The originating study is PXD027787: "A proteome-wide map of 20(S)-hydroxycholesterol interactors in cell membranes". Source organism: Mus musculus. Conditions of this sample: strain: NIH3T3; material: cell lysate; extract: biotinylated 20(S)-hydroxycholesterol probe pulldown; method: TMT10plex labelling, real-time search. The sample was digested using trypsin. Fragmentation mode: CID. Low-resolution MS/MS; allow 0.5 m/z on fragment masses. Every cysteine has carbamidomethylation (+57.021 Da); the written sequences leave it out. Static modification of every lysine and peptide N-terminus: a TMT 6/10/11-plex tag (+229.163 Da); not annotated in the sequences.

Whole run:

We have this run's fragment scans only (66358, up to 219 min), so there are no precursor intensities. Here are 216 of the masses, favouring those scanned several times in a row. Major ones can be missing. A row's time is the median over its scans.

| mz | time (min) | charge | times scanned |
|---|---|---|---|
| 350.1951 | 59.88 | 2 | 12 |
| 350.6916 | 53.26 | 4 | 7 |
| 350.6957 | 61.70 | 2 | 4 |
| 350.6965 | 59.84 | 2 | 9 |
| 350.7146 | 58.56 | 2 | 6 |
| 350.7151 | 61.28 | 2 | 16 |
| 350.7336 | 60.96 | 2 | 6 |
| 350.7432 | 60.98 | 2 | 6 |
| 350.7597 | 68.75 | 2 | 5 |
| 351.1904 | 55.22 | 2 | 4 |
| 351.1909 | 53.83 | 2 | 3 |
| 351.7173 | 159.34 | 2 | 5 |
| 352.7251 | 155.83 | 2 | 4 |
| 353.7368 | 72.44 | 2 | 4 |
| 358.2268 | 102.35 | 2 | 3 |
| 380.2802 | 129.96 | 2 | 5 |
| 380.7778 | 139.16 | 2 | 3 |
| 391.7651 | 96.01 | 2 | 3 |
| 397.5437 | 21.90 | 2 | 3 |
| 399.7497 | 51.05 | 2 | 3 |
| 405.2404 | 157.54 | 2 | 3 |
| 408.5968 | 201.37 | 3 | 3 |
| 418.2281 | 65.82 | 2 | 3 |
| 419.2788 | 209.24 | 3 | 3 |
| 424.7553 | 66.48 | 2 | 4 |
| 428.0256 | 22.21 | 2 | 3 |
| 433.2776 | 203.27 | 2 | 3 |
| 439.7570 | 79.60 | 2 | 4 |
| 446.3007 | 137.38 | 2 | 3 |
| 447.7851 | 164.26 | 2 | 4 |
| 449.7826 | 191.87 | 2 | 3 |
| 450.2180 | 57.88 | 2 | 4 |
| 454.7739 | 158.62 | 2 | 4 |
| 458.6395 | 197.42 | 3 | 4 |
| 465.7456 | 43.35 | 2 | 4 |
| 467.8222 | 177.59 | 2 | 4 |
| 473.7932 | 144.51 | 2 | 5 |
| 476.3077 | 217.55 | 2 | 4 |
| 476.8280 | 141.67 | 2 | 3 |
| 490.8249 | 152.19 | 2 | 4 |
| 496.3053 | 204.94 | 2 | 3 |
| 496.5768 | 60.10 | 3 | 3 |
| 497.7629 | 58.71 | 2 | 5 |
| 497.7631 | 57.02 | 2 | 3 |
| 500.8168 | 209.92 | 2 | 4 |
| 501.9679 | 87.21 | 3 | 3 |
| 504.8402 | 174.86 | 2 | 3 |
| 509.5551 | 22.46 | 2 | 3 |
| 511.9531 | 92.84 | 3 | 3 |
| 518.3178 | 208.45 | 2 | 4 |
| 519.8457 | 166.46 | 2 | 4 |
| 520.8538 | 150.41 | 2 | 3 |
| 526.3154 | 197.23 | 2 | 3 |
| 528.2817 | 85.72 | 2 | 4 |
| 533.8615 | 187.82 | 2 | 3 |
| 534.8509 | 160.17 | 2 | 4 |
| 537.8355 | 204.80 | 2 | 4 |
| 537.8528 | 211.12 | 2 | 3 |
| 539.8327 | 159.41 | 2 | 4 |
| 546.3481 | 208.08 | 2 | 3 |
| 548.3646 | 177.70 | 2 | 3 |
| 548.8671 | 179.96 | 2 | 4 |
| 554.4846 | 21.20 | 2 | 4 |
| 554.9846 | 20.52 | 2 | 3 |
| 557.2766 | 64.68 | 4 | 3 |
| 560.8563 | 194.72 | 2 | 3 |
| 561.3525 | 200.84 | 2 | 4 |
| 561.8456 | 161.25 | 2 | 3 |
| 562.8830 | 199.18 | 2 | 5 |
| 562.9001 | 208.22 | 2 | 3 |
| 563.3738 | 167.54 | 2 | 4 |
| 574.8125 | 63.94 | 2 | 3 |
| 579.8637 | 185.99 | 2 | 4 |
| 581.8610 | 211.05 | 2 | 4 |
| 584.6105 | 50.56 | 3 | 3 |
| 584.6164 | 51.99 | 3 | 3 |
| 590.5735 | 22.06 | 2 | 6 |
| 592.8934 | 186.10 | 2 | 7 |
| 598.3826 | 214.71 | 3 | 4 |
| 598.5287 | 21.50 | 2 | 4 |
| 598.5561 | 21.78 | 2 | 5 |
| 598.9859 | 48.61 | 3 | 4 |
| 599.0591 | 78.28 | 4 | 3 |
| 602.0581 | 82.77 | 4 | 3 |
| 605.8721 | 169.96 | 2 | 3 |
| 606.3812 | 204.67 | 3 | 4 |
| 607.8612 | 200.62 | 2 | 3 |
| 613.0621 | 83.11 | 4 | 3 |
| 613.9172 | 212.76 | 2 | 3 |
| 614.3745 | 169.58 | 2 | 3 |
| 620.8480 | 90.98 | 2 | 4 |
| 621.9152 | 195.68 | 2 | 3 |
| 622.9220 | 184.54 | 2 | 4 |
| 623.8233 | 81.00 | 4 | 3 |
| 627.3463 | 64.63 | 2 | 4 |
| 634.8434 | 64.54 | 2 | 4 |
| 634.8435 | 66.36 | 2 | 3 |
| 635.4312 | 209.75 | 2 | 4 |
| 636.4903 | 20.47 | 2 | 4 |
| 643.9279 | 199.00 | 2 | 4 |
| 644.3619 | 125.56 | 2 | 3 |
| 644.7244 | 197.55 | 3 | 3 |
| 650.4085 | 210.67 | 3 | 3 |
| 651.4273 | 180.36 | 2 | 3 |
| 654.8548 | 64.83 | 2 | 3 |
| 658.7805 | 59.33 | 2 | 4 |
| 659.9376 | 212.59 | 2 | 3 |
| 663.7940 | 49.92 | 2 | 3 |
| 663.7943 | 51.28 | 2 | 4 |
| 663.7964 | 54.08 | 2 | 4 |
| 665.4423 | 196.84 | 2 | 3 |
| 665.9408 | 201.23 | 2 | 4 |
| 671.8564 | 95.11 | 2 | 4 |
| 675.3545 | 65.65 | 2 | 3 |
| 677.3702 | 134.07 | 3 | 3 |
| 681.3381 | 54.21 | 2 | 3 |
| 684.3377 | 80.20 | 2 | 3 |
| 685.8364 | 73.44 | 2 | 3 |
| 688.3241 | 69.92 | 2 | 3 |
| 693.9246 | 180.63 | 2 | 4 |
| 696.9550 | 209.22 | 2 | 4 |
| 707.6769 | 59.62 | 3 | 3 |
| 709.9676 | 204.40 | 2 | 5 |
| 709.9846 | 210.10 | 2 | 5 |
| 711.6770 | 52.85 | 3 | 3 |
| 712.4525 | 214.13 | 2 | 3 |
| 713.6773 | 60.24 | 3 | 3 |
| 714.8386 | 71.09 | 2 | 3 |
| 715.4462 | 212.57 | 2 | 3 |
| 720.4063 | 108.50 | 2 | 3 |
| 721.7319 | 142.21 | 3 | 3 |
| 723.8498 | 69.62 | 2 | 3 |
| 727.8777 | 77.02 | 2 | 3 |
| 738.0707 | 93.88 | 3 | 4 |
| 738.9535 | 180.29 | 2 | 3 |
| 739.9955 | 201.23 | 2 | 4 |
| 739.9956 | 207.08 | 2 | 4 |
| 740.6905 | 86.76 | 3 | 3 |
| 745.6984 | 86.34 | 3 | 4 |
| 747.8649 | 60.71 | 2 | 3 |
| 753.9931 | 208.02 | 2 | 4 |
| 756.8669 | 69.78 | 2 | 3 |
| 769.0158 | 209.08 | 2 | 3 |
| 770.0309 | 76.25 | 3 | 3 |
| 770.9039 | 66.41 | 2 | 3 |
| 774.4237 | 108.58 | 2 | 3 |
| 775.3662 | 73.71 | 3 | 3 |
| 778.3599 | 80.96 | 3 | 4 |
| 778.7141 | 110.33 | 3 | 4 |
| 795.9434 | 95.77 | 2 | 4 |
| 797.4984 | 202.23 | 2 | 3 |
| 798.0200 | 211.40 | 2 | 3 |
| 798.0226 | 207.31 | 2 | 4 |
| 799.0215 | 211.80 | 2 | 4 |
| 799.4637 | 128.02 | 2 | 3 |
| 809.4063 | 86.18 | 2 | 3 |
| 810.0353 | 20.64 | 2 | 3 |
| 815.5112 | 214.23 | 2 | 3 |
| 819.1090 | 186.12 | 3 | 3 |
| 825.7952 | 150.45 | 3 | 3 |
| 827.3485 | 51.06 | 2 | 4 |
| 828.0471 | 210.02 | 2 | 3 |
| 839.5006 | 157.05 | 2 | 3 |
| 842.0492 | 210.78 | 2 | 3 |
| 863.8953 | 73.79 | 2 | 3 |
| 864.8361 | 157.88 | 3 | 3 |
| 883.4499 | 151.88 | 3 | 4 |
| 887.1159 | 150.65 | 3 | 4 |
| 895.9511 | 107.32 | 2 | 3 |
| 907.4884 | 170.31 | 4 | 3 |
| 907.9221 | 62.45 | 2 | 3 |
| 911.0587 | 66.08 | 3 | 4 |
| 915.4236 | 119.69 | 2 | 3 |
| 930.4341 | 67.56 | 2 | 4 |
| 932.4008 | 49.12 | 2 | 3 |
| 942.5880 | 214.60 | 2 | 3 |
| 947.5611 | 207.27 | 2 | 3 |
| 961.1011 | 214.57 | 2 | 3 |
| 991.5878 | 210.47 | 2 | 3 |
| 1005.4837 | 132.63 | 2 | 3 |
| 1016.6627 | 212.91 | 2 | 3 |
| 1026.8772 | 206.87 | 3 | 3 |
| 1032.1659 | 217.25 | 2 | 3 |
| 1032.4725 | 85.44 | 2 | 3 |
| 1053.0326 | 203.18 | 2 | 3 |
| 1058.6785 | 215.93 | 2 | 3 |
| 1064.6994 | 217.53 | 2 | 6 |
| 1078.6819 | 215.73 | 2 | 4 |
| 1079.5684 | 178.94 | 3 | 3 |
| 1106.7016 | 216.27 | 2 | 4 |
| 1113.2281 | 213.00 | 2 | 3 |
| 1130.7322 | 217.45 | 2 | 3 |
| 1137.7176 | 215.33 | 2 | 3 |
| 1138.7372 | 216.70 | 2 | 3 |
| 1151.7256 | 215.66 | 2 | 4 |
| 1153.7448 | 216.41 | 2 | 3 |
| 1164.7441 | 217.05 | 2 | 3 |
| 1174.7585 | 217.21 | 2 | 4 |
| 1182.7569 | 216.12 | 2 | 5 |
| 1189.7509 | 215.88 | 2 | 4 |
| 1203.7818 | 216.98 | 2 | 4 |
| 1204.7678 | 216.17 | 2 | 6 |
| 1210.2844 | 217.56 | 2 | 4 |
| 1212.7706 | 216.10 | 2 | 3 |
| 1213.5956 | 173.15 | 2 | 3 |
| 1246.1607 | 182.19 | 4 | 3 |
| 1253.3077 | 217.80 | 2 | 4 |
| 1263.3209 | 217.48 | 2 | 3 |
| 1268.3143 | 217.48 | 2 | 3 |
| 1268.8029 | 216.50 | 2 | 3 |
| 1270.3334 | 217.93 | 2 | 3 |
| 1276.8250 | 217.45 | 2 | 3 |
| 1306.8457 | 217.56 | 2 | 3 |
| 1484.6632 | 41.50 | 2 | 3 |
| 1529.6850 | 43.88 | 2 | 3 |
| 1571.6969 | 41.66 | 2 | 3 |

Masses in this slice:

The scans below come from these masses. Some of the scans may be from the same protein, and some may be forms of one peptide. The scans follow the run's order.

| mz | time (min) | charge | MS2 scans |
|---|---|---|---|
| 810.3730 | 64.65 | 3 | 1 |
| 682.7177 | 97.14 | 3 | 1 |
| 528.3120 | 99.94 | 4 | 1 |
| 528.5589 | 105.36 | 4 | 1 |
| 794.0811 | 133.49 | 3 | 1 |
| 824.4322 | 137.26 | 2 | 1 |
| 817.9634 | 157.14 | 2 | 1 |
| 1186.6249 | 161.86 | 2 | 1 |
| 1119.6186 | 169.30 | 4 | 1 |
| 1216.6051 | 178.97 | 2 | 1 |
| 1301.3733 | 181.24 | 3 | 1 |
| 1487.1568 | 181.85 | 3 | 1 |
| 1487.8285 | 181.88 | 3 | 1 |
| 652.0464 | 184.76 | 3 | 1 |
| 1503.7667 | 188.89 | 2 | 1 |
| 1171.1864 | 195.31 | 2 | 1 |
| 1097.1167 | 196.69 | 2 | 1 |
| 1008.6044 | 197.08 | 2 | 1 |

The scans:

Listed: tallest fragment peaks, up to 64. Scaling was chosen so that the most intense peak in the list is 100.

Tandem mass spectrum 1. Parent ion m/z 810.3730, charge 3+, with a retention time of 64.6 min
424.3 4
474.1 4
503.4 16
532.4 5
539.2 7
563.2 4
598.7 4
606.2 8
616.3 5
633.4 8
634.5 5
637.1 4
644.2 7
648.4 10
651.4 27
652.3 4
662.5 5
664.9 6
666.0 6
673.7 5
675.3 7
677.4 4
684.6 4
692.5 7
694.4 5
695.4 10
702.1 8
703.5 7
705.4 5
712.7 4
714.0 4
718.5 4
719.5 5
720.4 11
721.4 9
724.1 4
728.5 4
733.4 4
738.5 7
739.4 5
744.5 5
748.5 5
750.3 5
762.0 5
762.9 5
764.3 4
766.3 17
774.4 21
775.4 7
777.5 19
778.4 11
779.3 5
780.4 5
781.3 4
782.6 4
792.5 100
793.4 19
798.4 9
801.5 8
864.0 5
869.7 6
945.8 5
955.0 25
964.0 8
Ion assignments: 503.4 (y5), 532.4 (b3), 616.3 (y6), 703.5 (y7), 774.4 (y8), 775.4 (y8 isotope), 777.5 (y16-H2O^2), 955.0 (b18-H2O^2)
Interpretation: SQSPAASDCSSSSSSASLPSSGR
Confidence in the match: 0.90
From: BAG family molecular chaperone regulator 3 (Bag3, Q9JLV1)

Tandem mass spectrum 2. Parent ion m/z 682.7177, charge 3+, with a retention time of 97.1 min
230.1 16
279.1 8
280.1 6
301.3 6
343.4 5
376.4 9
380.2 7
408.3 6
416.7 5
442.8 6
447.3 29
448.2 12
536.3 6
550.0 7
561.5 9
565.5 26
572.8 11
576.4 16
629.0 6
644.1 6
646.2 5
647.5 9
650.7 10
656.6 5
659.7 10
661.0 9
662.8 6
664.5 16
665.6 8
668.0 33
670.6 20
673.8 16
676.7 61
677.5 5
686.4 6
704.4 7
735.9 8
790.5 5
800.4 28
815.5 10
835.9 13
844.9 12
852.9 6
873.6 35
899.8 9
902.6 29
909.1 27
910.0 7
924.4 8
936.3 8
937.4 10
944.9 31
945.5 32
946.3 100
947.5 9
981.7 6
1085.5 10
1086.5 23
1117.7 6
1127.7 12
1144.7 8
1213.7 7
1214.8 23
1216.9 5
Ion assignments: 301.3 (b1), 376.4 (y1), 416.7 (b5^2), 447.3 (y2), 448.2 (y2 isotope), 561.5 (b3), 572.8 (b8^2), 576.4 (y3), 676.7 (prec-H2O^3), 704.4 (y4), 735.9 (b11^2), 800.4 (b12^2 or y12^2), 815.5 (b5-NH3), 835.9 (b13^2), 873.6 (y13^2), 902.6 (y6), 1117.7 (y8), 1144.7 (b8), 1214.8 (y9)
Interpretation: AFLDRPSQPTQEAK
Confidence in the match: 0.99
From: Thioredoxin-interacting protein (Txnip, Q8BG60)

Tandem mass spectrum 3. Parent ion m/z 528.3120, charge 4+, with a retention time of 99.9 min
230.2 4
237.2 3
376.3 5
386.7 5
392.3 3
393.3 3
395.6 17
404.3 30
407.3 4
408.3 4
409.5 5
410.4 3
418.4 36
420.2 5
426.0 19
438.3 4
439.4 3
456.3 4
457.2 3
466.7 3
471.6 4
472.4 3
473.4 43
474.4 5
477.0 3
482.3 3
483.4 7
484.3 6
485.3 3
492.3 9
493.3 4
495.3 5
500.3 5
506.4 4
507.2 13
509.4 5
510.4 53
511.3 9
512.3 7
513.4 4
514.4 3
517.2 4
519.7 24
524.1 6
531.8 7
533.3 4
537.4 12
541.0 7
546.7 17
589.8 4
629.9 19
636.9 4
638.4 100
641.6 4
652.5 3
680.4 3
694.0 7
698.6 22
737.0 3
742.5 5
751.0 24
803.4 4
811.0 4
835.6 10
Ion assignments: 376.3 (y1), 418.4 (b6^2), 426.0 (y9^3), 473.4 (y2), 474.4 (y2 isotope), 638.4 (y9^2), 641.6 (b4), 698.6 (b5), 751.0 (b12^2), 835.6 (b6)
Interpretation: LLANGHPILNNNHPK
Confidence in the match: 0.99
From: Ceramide synthase 2 (Cers2, Q924Z4)

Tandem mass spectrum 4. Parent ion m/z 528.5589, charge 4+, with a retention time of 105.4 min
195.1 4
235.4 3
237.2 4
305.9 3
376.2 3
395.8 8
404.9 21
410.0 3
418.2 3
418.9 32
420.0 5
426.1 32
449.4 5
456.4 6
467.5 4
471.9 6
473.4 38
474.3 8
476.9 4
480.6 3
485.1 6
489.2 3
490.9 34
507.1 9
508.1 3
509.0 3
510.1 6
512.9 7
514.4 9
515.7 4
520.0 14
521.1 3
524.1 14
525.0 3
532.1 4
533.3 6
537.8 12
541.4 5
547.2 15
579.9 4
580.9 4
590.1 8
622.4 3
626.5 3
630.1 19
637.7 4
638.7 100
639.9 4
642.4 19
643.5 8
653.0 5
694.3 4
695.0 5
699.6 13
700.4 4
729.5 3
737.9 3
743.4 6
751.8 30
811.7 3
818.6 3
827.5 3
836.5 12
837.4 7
Compared with scan 3, the neutral mass is about 0.99 Da heavier. Recurring here: that scan's y2, y9^2 and y9^3.
Ion assignments: 418.9 (b6^2), 426.1 (y9^3), 473.4 (y2), 474.3 (y2 isotope), 490.9 (y11^3), 533.3 (y7^2), 547.2 (b13^3 or y13-NH3^3), 630.1 (y9-NH3^2), 638.7 (y9^2), 642.4 (b4), 643.5 (b4 isotope), 699.6 (b5), 700.4 (b5 isotope), 751.8 (b12^2), 836.5 (b6), 837.4 (b6 isotope)
Interpretation: LLAN[Deamidated]GHPILNNNHPK
Confidence in the match: 0.95
From: Ceramide synthase 2 (Cers2, Q924Z4)

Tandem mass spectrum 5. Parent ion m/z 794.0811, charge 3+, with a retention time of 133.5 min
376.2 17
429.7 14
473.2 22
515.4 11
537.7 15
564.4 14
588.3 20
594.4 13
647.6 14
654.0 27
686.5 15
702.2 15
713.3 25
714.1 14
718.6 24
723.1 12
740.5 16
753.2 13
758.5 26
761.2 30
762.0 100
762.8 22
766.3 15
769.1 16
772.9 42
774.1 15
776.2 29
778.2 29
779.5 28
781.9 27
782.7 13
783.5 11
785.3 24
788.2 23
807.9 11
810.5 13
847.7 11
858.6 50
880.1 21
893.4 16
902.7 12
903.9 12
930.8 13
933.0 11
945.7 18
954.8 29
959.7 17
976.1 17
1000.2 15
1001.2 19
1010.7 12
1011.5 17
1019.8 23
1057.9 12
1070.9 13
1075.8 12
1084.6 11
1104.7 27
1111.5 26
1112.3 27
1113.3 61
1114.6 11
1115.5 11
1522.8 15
Ion assignments: 376.2 (y1), 473.2 (y7^2), 537.7 (y8^2), 588.3 (b3), 594.4 (y9^2), 654.0 (b9^2), 718.6 (b10^2), 761.2 (y5), 762.0 (b11^2), 788.2 (prec-H2O^3), 810.5 (b12^2), 858.6 (y6), 945.7 (y7), 959.7 (b15^2), 1522.8 (b11)
Interpretation: TQEEEISFLESPNPSSK
Confidence in the match: 0.99
From: Protein sel-1 homolog 1 (Sel1l, Q9Z2G6)

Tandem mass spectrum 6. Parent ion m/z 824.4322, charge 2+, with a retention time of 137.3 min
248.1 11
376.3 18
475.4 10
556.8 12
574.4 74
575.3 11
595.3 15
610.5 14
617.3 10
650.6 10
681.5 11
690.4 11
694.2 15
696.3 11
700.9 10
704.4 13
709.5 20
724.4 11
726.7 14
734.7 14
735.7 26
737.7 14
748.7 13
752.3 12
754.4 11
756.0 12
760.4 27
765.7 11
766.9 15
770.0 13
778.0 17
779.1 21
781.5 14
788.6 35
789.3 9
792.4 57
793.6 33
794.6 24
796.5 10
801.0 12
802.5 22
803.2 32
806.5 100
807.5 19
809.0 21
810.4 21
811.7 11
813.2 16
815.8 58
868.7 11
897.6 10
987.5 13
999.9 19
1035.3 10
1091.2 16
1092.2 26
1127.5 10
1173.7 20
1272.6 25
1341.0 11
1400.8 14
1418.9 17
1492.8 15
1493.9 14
Ion assignments: 376.3 (y1), 475.4 (y2), 610.5 (b3), 709.5 (b4), 806.5 (b5-H2O), 807.5 (b5-H2O isotope), 815.8 (prec-H2O^2), 987.5 (b6), 1173.7 (b7), 1272.6 (b8)
Interpretation: YGCVDYWVK
Confidence in the match: 0.95
From: Thioredoxin-interacting protein (Txnip, Q8BG60)

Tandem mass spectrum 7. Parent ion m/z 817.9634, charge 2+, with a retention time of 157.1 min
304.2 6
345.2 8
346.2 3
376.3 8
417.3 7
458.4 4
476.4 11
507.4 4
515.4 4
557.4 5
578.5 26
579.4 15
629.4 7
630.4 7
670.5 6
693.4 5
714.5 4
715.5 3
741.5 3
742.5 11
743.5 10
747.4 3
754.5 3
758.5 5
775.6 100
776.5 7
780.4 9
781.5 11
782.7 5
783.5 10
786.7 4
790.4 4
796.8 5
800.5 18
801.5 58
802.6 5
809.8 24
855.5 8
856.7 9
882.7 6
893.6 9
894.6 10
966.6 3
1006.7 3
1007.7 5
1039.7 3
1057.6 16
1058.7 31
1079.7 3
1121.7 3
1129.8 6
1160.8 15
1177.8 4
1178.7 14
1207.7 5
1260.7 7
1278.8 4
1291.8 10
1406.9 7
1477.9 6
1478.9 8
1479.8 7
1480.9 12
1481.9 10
Ion assignments: 345.2 (b1), 376.3 (y1), 458.4 (b2), 507.4 (y2), 515.4 (b3), 578.5 (y3), 629.4 (b4), 693.4 (y4), 714.5 (a5), 742.5 (b5), 780.4 (y5), 809.8 (prec-NH3^2), 855.5 (b6), 893.6 (y6), 1006.7 (y7), 1039.7 (b8-H2O), 1057.6 (b8), 1177.8 (y9)
Interpretation: DIGNIISDAMK
Confidence in the match: 0.99
From: 60 kDa heat shock protein, mitochondrial (Hspd1, P63038)

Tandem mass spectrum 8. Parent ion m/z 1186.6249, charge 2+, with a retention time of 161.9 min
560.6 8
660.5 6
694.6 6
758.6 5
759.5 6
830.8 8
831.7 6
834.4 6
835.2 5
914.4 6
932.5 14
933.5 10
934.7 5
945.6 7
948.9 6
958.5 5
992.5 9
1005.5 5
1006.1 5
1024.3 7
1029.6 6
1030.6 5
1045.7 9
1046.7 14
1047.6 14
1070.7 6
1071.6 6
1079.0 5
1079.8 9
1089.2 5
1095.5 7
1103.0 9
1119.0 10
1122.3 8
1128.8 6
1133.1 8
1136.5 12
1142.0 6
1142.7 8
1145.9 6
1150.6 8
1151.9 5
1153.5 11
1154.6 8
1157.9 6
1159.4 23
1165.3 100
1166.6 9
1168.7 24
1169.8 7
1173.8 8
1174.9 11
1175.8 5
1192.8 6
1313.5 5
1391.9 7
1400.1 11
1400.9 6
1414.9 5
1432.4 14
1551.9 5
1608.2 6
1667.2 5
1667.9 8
Ion assignments: 660.5 (b4), 945.6 (a7), 958.5 (y8), 1029.6 (y9), 1030.6 (y9 isotope), 1414.9 (b11)
Interpretation: LDSDISLEIQAPLEDEVTR
Confidence in the match: 0.90
From: [Pyruvate dehydrogenase [acetyl-transferring]]-phosphatase 2, mitochondrial (Pdp2, Q504M2)

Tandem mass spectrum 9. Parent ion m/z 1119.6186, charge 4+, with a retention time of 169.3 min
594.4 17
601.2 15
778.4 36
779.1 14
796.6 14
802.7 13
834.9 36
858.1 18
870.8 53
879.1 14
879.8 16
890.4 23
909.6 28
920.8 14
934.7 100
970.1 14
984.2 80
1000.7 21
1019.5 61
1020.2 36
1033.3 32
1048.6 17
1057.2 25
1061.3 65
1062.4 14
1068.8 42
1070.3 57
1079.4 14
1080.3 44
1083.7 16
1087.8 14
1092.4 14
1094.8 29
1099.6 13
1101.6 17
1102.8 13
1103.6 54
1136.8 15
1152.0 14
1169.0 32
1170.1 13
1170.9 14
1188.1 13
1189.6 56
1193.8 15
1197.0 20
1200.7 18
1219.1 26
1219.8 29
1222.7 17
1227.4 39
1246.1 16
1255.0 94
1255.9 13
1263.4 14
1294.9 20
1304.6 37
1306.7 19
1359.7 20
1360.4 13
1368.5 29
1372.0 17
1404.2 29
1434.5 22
Ion assignments: 594.4 (y3), 601.2 (b7^2), 778.4 (b10^2 or y5-H2O), 796.6 (y5), 802.7 (b3), 834.9 (b11^2), 870.8 (b12^2), 909.6 (y6), 934.7 (b13^2), 984.2 (b14^2), 1019.5 (b15^2), 1033.3 (y15^2), 1068.8 (y16^2), 1070.3 (b16^2), 1099.6 (b6), 1136.8 (y8), 1169.0 (y18^2), 1189.6 (b28^3), 1193.8 (y9), 1200.7 (b7), 1227.4 (b29^3), 1255.0 (y20^2), 1304.6 (y21^2), 1306.7 (y10), 1368.5 (y22^2), 1404.2 (y23^2)
Interpretation: QSKPVTTPEEIAQVATISANGDKDIGNIISDAM[Oxidation]K picked at isotope +1
Confidence in the match: 0.75
Next best: QSKPVTTPEEIAQVATISAN[Deamidated]GDKDIGNIISDAM[Oxidation]K (0.15)
From: 60 kDa heat shock protein, mitochondrial (Hspd1, P63038)

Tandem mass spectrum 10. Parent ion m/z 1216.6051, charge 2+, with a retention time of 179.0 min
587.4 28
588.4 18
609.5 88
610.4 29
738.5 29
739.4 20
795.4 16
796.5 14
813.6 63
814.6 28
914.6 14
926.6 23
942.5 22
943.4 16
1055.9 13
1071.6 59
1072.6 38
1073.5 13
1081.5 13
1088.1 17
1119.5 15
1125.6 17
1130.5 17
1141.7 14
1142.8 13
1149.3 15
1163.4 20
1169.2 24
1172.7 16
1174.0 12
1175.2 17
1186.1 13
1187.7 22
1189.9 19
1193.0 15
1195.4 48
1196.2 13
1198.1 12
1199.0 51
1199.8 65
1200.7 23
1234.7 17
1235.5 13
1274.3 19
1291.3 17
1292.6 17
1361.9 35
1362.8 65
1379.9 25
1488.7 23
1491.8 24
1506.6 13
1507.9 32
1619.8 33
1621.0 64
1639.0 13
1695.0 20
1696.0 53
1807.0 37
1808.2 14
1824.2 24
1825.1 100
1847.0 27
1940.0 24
Ion assignments: 587.4 (y4), 609.5 (b3), 610.4 (b3 isotope), 738.5 (b4), 795.4 (b5), 813.6 (y6), 814.6 (y6 isotope), 914.6 (a6), 926.6 (y7), 942.5 (b6), 943.4 (b6 isotope), 1071.6 (b7), 1072.6 (b7 isotope), 1141.7 (y9), 1199.0 (y10), 1234.7 (b8), 1235.5 (b8 isotope), 1361.9 (y11), 1488.7 (b11-H2O), 1619.8 (b12), 1621.0 (y13-NH3), 1695.0 (y14), 1807.0 (y15-NH3)
Interpretation: TYDEGFEYGSQLPEWLLR
Confidence in the match: 0.99
From: 24-hydroxycholesterol 7-alpha-hydroxylase (Cyp39a1, Q9JKJ9)

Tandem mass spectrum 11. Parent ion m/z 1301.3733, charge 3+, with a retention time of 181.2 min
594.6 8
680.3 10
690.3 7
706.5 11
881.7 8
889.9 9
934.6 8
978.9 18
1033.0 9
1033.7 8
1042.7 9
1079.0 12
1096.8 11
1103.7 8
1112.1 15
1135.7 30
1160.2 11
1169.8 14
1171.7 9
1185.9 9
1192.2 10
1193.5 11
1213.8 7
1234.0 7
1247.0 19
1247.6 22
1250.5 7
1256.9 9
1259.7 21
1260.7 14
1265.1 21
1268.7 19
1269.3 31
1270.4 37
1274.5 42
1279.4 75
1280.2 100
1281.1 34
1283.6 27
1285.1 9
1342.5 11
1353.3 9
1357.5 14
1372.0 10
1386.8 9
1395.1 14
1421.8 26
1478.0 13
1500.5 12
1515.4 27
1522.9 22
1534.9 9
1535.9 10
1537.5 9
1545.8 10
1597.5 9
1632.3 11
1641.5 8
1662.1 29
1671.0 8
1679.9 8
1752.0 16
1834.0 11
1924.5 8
Ion assignments: 594.6 (y3), 889.9 (y12^2), 1033.0 (y15^2), 1096.8 (b8), 1112.1 (y17^2), 1193.5 (y9), 1421.8 (y11), 1597.5 (b27^2), 1679.9 (b14)
Interpretation: PVTTPEEIAQVATISANGDKDIGNIISDAM[Oxidation]K
Confidence in the match: 0.75
Next best: another sequence or form (0.25)
From: 60 kDa heat shock protein, mitochondrial (Hspd1, P63038), if the peptide is right

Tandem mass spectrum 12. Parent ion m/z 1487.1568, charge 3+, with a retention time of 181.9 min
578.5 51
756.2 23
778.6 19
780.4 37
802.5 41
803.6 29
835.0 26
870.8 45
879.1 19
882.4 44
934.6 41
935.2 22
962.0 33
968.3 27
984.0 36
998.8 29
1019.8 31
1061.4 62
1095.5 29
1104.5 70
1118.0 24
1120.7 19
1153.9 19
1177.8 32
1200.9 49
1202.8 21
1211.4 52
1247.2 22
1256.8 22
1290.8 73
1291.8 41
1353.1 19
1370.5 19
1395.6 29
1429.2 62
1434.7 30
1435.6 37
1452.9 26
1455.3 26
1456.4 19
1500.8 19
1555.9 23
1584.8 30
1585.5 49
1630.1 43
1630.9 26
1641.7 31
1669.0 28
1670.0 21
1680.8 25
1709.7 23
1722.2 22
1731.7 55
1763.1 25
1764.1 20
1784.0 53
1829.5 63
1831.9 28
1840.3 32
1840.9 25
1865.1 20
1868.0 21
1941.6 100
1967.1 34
Against scan 7, this peptide measures about 2824.54 Da heavier. Recurring here: scan 7's y3, y5 and y9.
Ion assignments: 578.5 (y3), 778.6 (b10^2), 780.4 (y5), 802.5 (b3), 835.0 (b11^2), 870.8 (b12^2), 934.6 (b13^2), 968.3 (y14^2), 998.8 (b5), 1019.8 (b15^2), 1104.5 (y17^2), 1118.0 (b17-H2O^2), 1120.7 (y8), 1177.8 (y9), 1200.9 (b7), 1202.8 (y19-H2O^2), 1211.4 (y19^2), 1247.2 (y20^2), 1256.8 (b30^3), 1290.8 (y10), 1452.9 (y24^2), 1555.9 (b10), 1585.5 (b24^2), 1630.1 (y27^2), 1641.7 (b25^2), 1669.0 (b11), 1670.0 (b11 isotope), 1680.8 (y28^2), 1731.7 (y29^2), 1763.1 (y12), 1764.1 (y12 isotope), 1784.0 (b28^2), 1829.5 (y31^2), 1840.9 (b29^2), 1868.0 (b13), 1941.6 (b31^2), 1967.1 (b14)
Interpretation: QSKPVTTPEEIAQVATISAN[Deamidated]GDKDIGNIISDAMK
Confidence in the match: 0.85
Next best: another sequence or form (0.15)
From: 60 kDa heat shock protein, mitochondrial (Hspd1, P63038)

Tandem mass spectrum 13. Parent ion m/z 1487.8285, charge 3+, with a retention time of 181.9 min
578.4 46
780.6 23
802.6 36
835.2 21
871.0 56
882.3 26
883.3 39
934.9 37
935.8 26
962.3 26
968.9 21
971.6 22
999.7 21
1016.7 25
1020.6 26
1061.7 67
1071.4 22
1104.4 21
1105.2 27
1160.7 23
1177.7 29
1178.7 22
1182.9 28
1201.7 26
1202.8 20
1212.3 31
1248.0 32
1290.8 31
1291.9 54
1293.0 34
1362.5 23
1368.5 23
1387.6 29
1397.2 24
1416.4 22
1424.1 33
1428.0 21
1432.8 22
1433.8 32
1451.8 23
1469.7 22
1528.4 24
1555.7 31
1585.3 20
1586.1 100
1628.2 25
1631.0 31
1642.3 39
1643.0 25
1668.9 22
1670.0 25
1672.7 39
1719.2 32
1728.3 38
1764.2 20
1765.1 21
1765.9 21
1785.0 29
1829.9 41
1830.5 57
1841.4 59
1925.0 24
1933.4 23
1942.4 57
Ion assignments: 578.4 (y3), 780.6 (y5), 802.6 (b3), 835.2 (b11^2), 871.0 (b12^2), 882.3 (y12^2), 934.9 (b13^2), 968.9 (y24^3), 1104.4 (y17^2), 1160.7 (y18^2 or y9-NH3), 1177.7 (y9), 1178.7 (y9 isotope), 1290.8 (y10), 1555.7 (b10), 1585.3 (b24^2), 1668.9 (b11), 1670.0 (b26^2)
Interpretation: QSKPVTTPEEIAQVATISANGDKDIGNIISDAMK picked at isotope +3
Confidence in the match: 0.85
Next best: another sequence or form (0.15)
From: 60 kDa heat shock protein, mitochondrial (Hspd1, P63038)

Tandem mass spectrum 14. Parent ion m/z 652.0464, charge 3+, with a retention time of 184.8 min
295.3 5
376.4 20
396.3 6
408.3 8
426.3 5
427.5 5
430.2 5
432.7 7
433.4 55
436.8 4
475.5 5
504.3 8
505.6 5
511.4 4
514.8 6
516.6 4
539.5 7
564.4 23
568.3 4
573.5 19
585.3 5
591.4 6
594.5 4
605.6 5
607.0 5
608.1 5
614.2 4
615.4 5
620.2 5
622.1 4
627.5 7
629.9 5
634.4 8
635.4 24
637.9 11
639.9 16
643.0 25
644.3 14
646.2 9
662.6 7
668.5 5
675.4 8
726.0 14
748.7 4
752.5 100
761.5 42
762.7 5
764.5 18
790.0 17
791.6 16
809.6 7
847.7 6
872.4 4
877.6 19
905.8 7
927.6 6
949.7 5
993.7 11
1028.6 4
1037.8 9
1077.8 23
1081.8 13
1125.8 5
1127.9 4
Ion assignments: 376.4 (y1), 430.2 (b2), 433.4 (y2), 504.3 (y3), 564.4 (b9-H2O^2), 573.5 (b9^2), 605.6 (y4), 637.9 (b10-H2O^2), 646.2 (prec-H2O^3), 662.6 (y5), 726.0 (b12^2), 752.5 (b13-H2O^2), 761.5 (b13^2), 790.0 (b14^2), 791.6 (y6-H2O), 809.6 (y6)
Interpretation: TVLESISSVFGTAGK
Confidence in the match: 0.99
From: 24-hydroxycholesterol 7-alpha-hydroxylase (Cyp39a1, Q9JKJ9)

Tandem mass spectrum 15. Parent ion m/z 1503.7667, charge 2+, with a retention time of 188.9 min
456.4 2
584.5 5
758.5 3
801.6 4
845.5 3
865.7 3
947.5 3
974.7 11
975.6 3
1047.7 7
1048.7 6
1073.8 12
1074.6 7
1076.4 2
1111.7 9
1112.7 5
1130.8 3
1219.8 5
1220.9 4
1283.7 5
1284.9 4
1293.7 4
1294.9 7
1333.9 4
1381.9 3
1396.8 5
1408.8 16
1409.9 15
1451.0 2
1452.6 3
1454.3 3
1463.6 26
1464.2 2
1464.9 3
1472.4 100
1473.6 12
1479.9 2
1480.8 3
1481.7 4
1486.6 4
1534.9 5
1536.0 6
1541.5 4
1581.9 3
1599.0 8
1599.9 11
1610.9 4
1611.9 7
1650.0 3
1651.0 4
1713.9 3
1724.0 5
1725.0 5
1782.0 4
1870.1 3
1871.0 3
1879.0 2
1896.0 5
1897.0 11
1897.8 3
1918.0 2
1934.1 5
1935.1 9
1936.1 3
Ion assignments: 456.4 (b2), 584.5 (b3), 758.5 (b5), 845.5 (b6), 974.7 (b7), 975.6 (b7 isotope), 1073.8 (b8), 1074.6 (b8 isotope), 1111.7 (y7), 1130.8 (b9), 1283.7 (y9), 1284.9 (y9 isotope), 1293.7 (b10), 1396.8 (y10), 1408.8 (b11), 1409.9 (b11 isotope), 1479.9 (b12), 1581.9 (y12-NH3), 1599.0 (y12), 1610.9 (b13), 1713.9 (y13), 1724.0 (b14), 1725.0 (b14 isotope), 1879.0 (b16-NH3), 1896.0 (b16), 1934.1 (y15)
Interpretation: ILQSSSEVGYDAMLGDFVNM[Oxidation]VEK
Confidence in the match: 0.99
From: 60 kDa heat shock protein, mitochondrial (Hspd1, P63038)

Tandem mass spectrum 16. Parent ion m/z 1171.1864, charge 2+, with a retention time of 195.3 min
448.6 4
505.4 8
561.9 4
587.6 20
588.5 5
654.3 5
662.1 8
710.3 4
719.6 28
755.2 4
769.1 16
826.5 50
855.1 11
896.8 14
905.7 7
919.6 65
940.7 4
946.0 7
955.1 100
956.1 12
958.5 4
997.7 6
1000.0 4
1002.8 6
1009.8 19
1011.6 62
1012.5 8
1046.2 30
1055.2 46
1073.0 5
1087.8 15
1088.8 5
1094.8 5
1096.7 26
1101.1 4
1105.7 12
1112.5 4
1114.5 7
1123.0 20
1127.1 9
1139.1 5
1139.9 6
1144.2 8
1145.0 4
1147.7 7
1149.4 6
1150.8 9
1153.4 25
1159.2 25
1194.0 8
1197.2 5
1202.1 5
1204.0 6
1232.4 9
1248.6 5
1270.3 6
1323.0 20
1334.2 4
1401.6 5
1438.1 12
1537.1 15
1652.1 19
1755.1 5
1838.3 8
Ion assignments: 587.6 (b1), 588.5 (b1 isotope), 719.6 (b9^2), 769.1 (b10^2), 826.5 (b11^2), 855.1 (b12^2), 896.8 (b4), 919.6 (b13^2), 955.1 (b14^2), 1009.8 (b5), 1011.6 (b15^2), 1046.2 (b16-H2O^2), 1055.2 (b16^2), 1123.0 (b6), 1194.0 (b7), 1323.0 (b8), 1438.1 (b9), 1537.1 (b10), 1652.1 (b11), 1755.1 (y17), 1838.3 (b13)
Interpretation: KPLVIIAEDVDGEALSTL
Confidence in the match: 0.99
From: 60 kDa heat shock protein, mitochondrial (Hspd1, P63038)

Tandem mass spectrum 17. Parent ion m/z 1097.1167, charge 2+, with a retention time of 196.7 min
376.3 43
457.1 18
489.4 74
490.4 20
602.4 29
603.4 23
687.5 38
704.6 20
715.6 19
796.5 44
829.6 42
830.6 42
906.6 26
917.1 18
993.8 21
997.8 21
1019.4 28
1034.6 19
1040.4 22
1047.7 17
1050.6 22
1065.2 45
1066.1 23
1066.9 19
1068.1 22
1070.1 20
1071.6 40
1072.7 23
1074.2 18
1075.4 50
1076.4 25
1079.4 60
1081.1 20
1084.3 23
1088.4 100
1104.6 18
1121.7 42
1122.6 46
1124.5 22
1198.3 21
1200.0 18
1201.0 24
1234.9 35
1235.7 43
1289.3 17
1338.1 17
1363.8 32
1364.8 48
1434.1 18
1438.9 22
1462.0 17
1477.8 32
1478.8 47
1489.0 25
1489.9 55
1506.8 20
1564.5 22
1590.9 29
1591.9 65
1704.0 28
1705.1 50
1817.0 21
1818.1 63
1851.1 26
Ion assignments: 376.3 (y1), 489.4 (y2), 490.4 (y2 isotope), 602.4 (y3), 796.5 (b11^2), 829.6 (y5), 1088.4 (prec-H2O^2), 1364.8 (b9), 1477.8 (y10 or b10), 1591.9 (b11), 1705.1 (b12), 1818.1 (b13)
Interpretation: NRDTVYEEQINILK
Confidence in the match: 0.55
Next best: another sequence or form (0.45)
From: Unconventional myosin-Vb (Myo5b, P21271), if the peptide is right

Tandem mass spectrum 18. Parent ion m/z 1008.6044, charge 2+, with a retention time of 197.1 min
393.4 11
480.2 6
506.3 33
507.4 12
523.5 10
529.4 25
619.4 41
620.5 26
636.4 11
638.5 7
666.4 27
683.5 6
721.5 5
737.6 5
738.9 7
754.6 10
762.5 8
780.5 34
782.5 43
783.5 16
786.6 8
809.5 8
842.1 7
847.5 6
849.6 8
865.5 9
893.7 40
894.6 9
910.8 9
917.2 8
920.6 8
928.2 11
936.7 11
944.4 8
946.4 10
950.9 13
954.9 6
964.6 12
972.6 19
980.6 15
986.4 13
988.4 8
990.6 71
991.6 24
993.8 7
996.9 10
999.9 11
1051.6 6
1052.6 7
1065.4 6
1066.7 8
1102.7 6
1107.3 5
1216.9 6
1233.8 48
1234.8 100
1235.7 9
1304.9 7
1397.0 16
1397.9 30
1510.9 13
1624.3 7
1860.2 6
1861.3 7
Ion assignments: 393.4 (b1), 506.3 (b2), 507.4 (b2 isotope), 523.5 (y2), 619.4 (b3), 636.4 (y3), 737.6 (y4), 754.6 (a4), 782.5 (b4), 783.5 (b4 isotope), 964.6 (y6), 1051.6 (b7), 1216.9 (y9-NH3), 1233.8 (y9), 1397.0 (y10)
Interpretation: YLLYPATLNTLFK picked at isotope +1
Confidence in the match: 0.99
From: 24-hydroxycholesterol 7-alpha-hydroxylase (Cyp39a1, Q9JKJ9)

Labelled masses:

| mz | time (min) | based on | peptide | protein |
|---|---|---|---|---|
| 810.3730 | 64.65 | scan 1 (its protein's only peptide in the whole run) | SQSPAASDCSSSSSSASLPSSGR | Bag3 (rests on one peptide) |
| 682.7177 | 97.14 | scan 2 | AFLDRPSQPTQEAK | Txnip |
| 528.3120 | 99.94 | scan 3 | LLANGHPILNNNHPK | Cers2 |
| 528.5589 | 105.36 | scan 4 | LLAN[Deamidated]GHPILNNNHPK | Cers2 |
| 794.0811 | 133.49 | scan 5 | TQEEEISFLESPNPSSK | Sel1l |
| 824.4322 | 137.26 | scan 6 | YGCVDYWVK | Txnip |
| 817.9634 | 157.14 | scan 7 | DIGNIISDAMK | Hspd1 |
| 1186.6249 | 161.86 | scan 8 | LDSDISLEIQAPLEDEVTR | Pdp2 |
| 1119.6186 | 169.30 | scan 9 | QSKPVTTPEEIAQVATISANGDKDIGNIISDAM[Oxidation]K picked at isotope +1 (modification uncertain) | Hspd1 |
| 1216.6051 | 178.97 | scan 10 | TYDEGFEYGSQLPEWLLR | Cyp39a1 |
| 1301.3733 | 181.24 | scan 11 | PVTTPEEIAQVATISANGDKDIGNIISDAM[Oxidation]K (uncertain) | Hspd1, if the peptide is right |
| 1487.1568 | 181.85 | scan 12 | QSKPVTTPEEIAQVATISAN[Deamidated]GDKDIGNIISDAMK | Hspd1 |
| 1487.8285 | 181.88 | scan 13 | QSKPVTTPEEIAQVATISANGDKDIGNIISDAMK picked at isotope +3 | Hspd1 |
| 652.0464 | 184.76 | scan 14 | TVLESISSVFGTAGK | Cyp39a1 |
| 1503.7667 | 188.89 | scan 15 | ILQSSSEVGYDAMLGDFVNM[Oxidation]VEK | Hspd1 |
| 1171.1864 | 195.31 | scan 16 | KPLVIIAEDVDGEALSTL | Hspd1 |
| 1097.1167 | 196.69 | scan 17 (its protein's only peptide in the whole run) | NRDTVYEEQINILK (uncertain) | Myo5b, if the peptide is right (rests on one peptide) |
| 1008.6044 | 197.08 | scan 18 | YLLYPATLNTLFK picked at isotope +1 | Cyp39a1 |

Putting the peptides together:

- Scans 2 and 6: 2 peptides of Thioredoxin-interacting protein (Txnip, Q8BG60). These scans cover residues 119-141 of its 397 residues.
- Scans 7, 9, 12, 13, 15 and 16: 4 peptides of 60 kDa heat shock protein, mitochondrial (Hspd1, P63038). These scans cover residues 158-191, 269-286 and 494-516 of its 573 residues. Scan 11 may belong here too.
- Scans 10, 14 and 18: 3 peptides of 24-hydroxycholesterol 7-alpha-hydroxylase (Cyp39a1, Q9JKJ9). These scans cover residues 167-179, 199-216 and 299-313 of its 470 residues.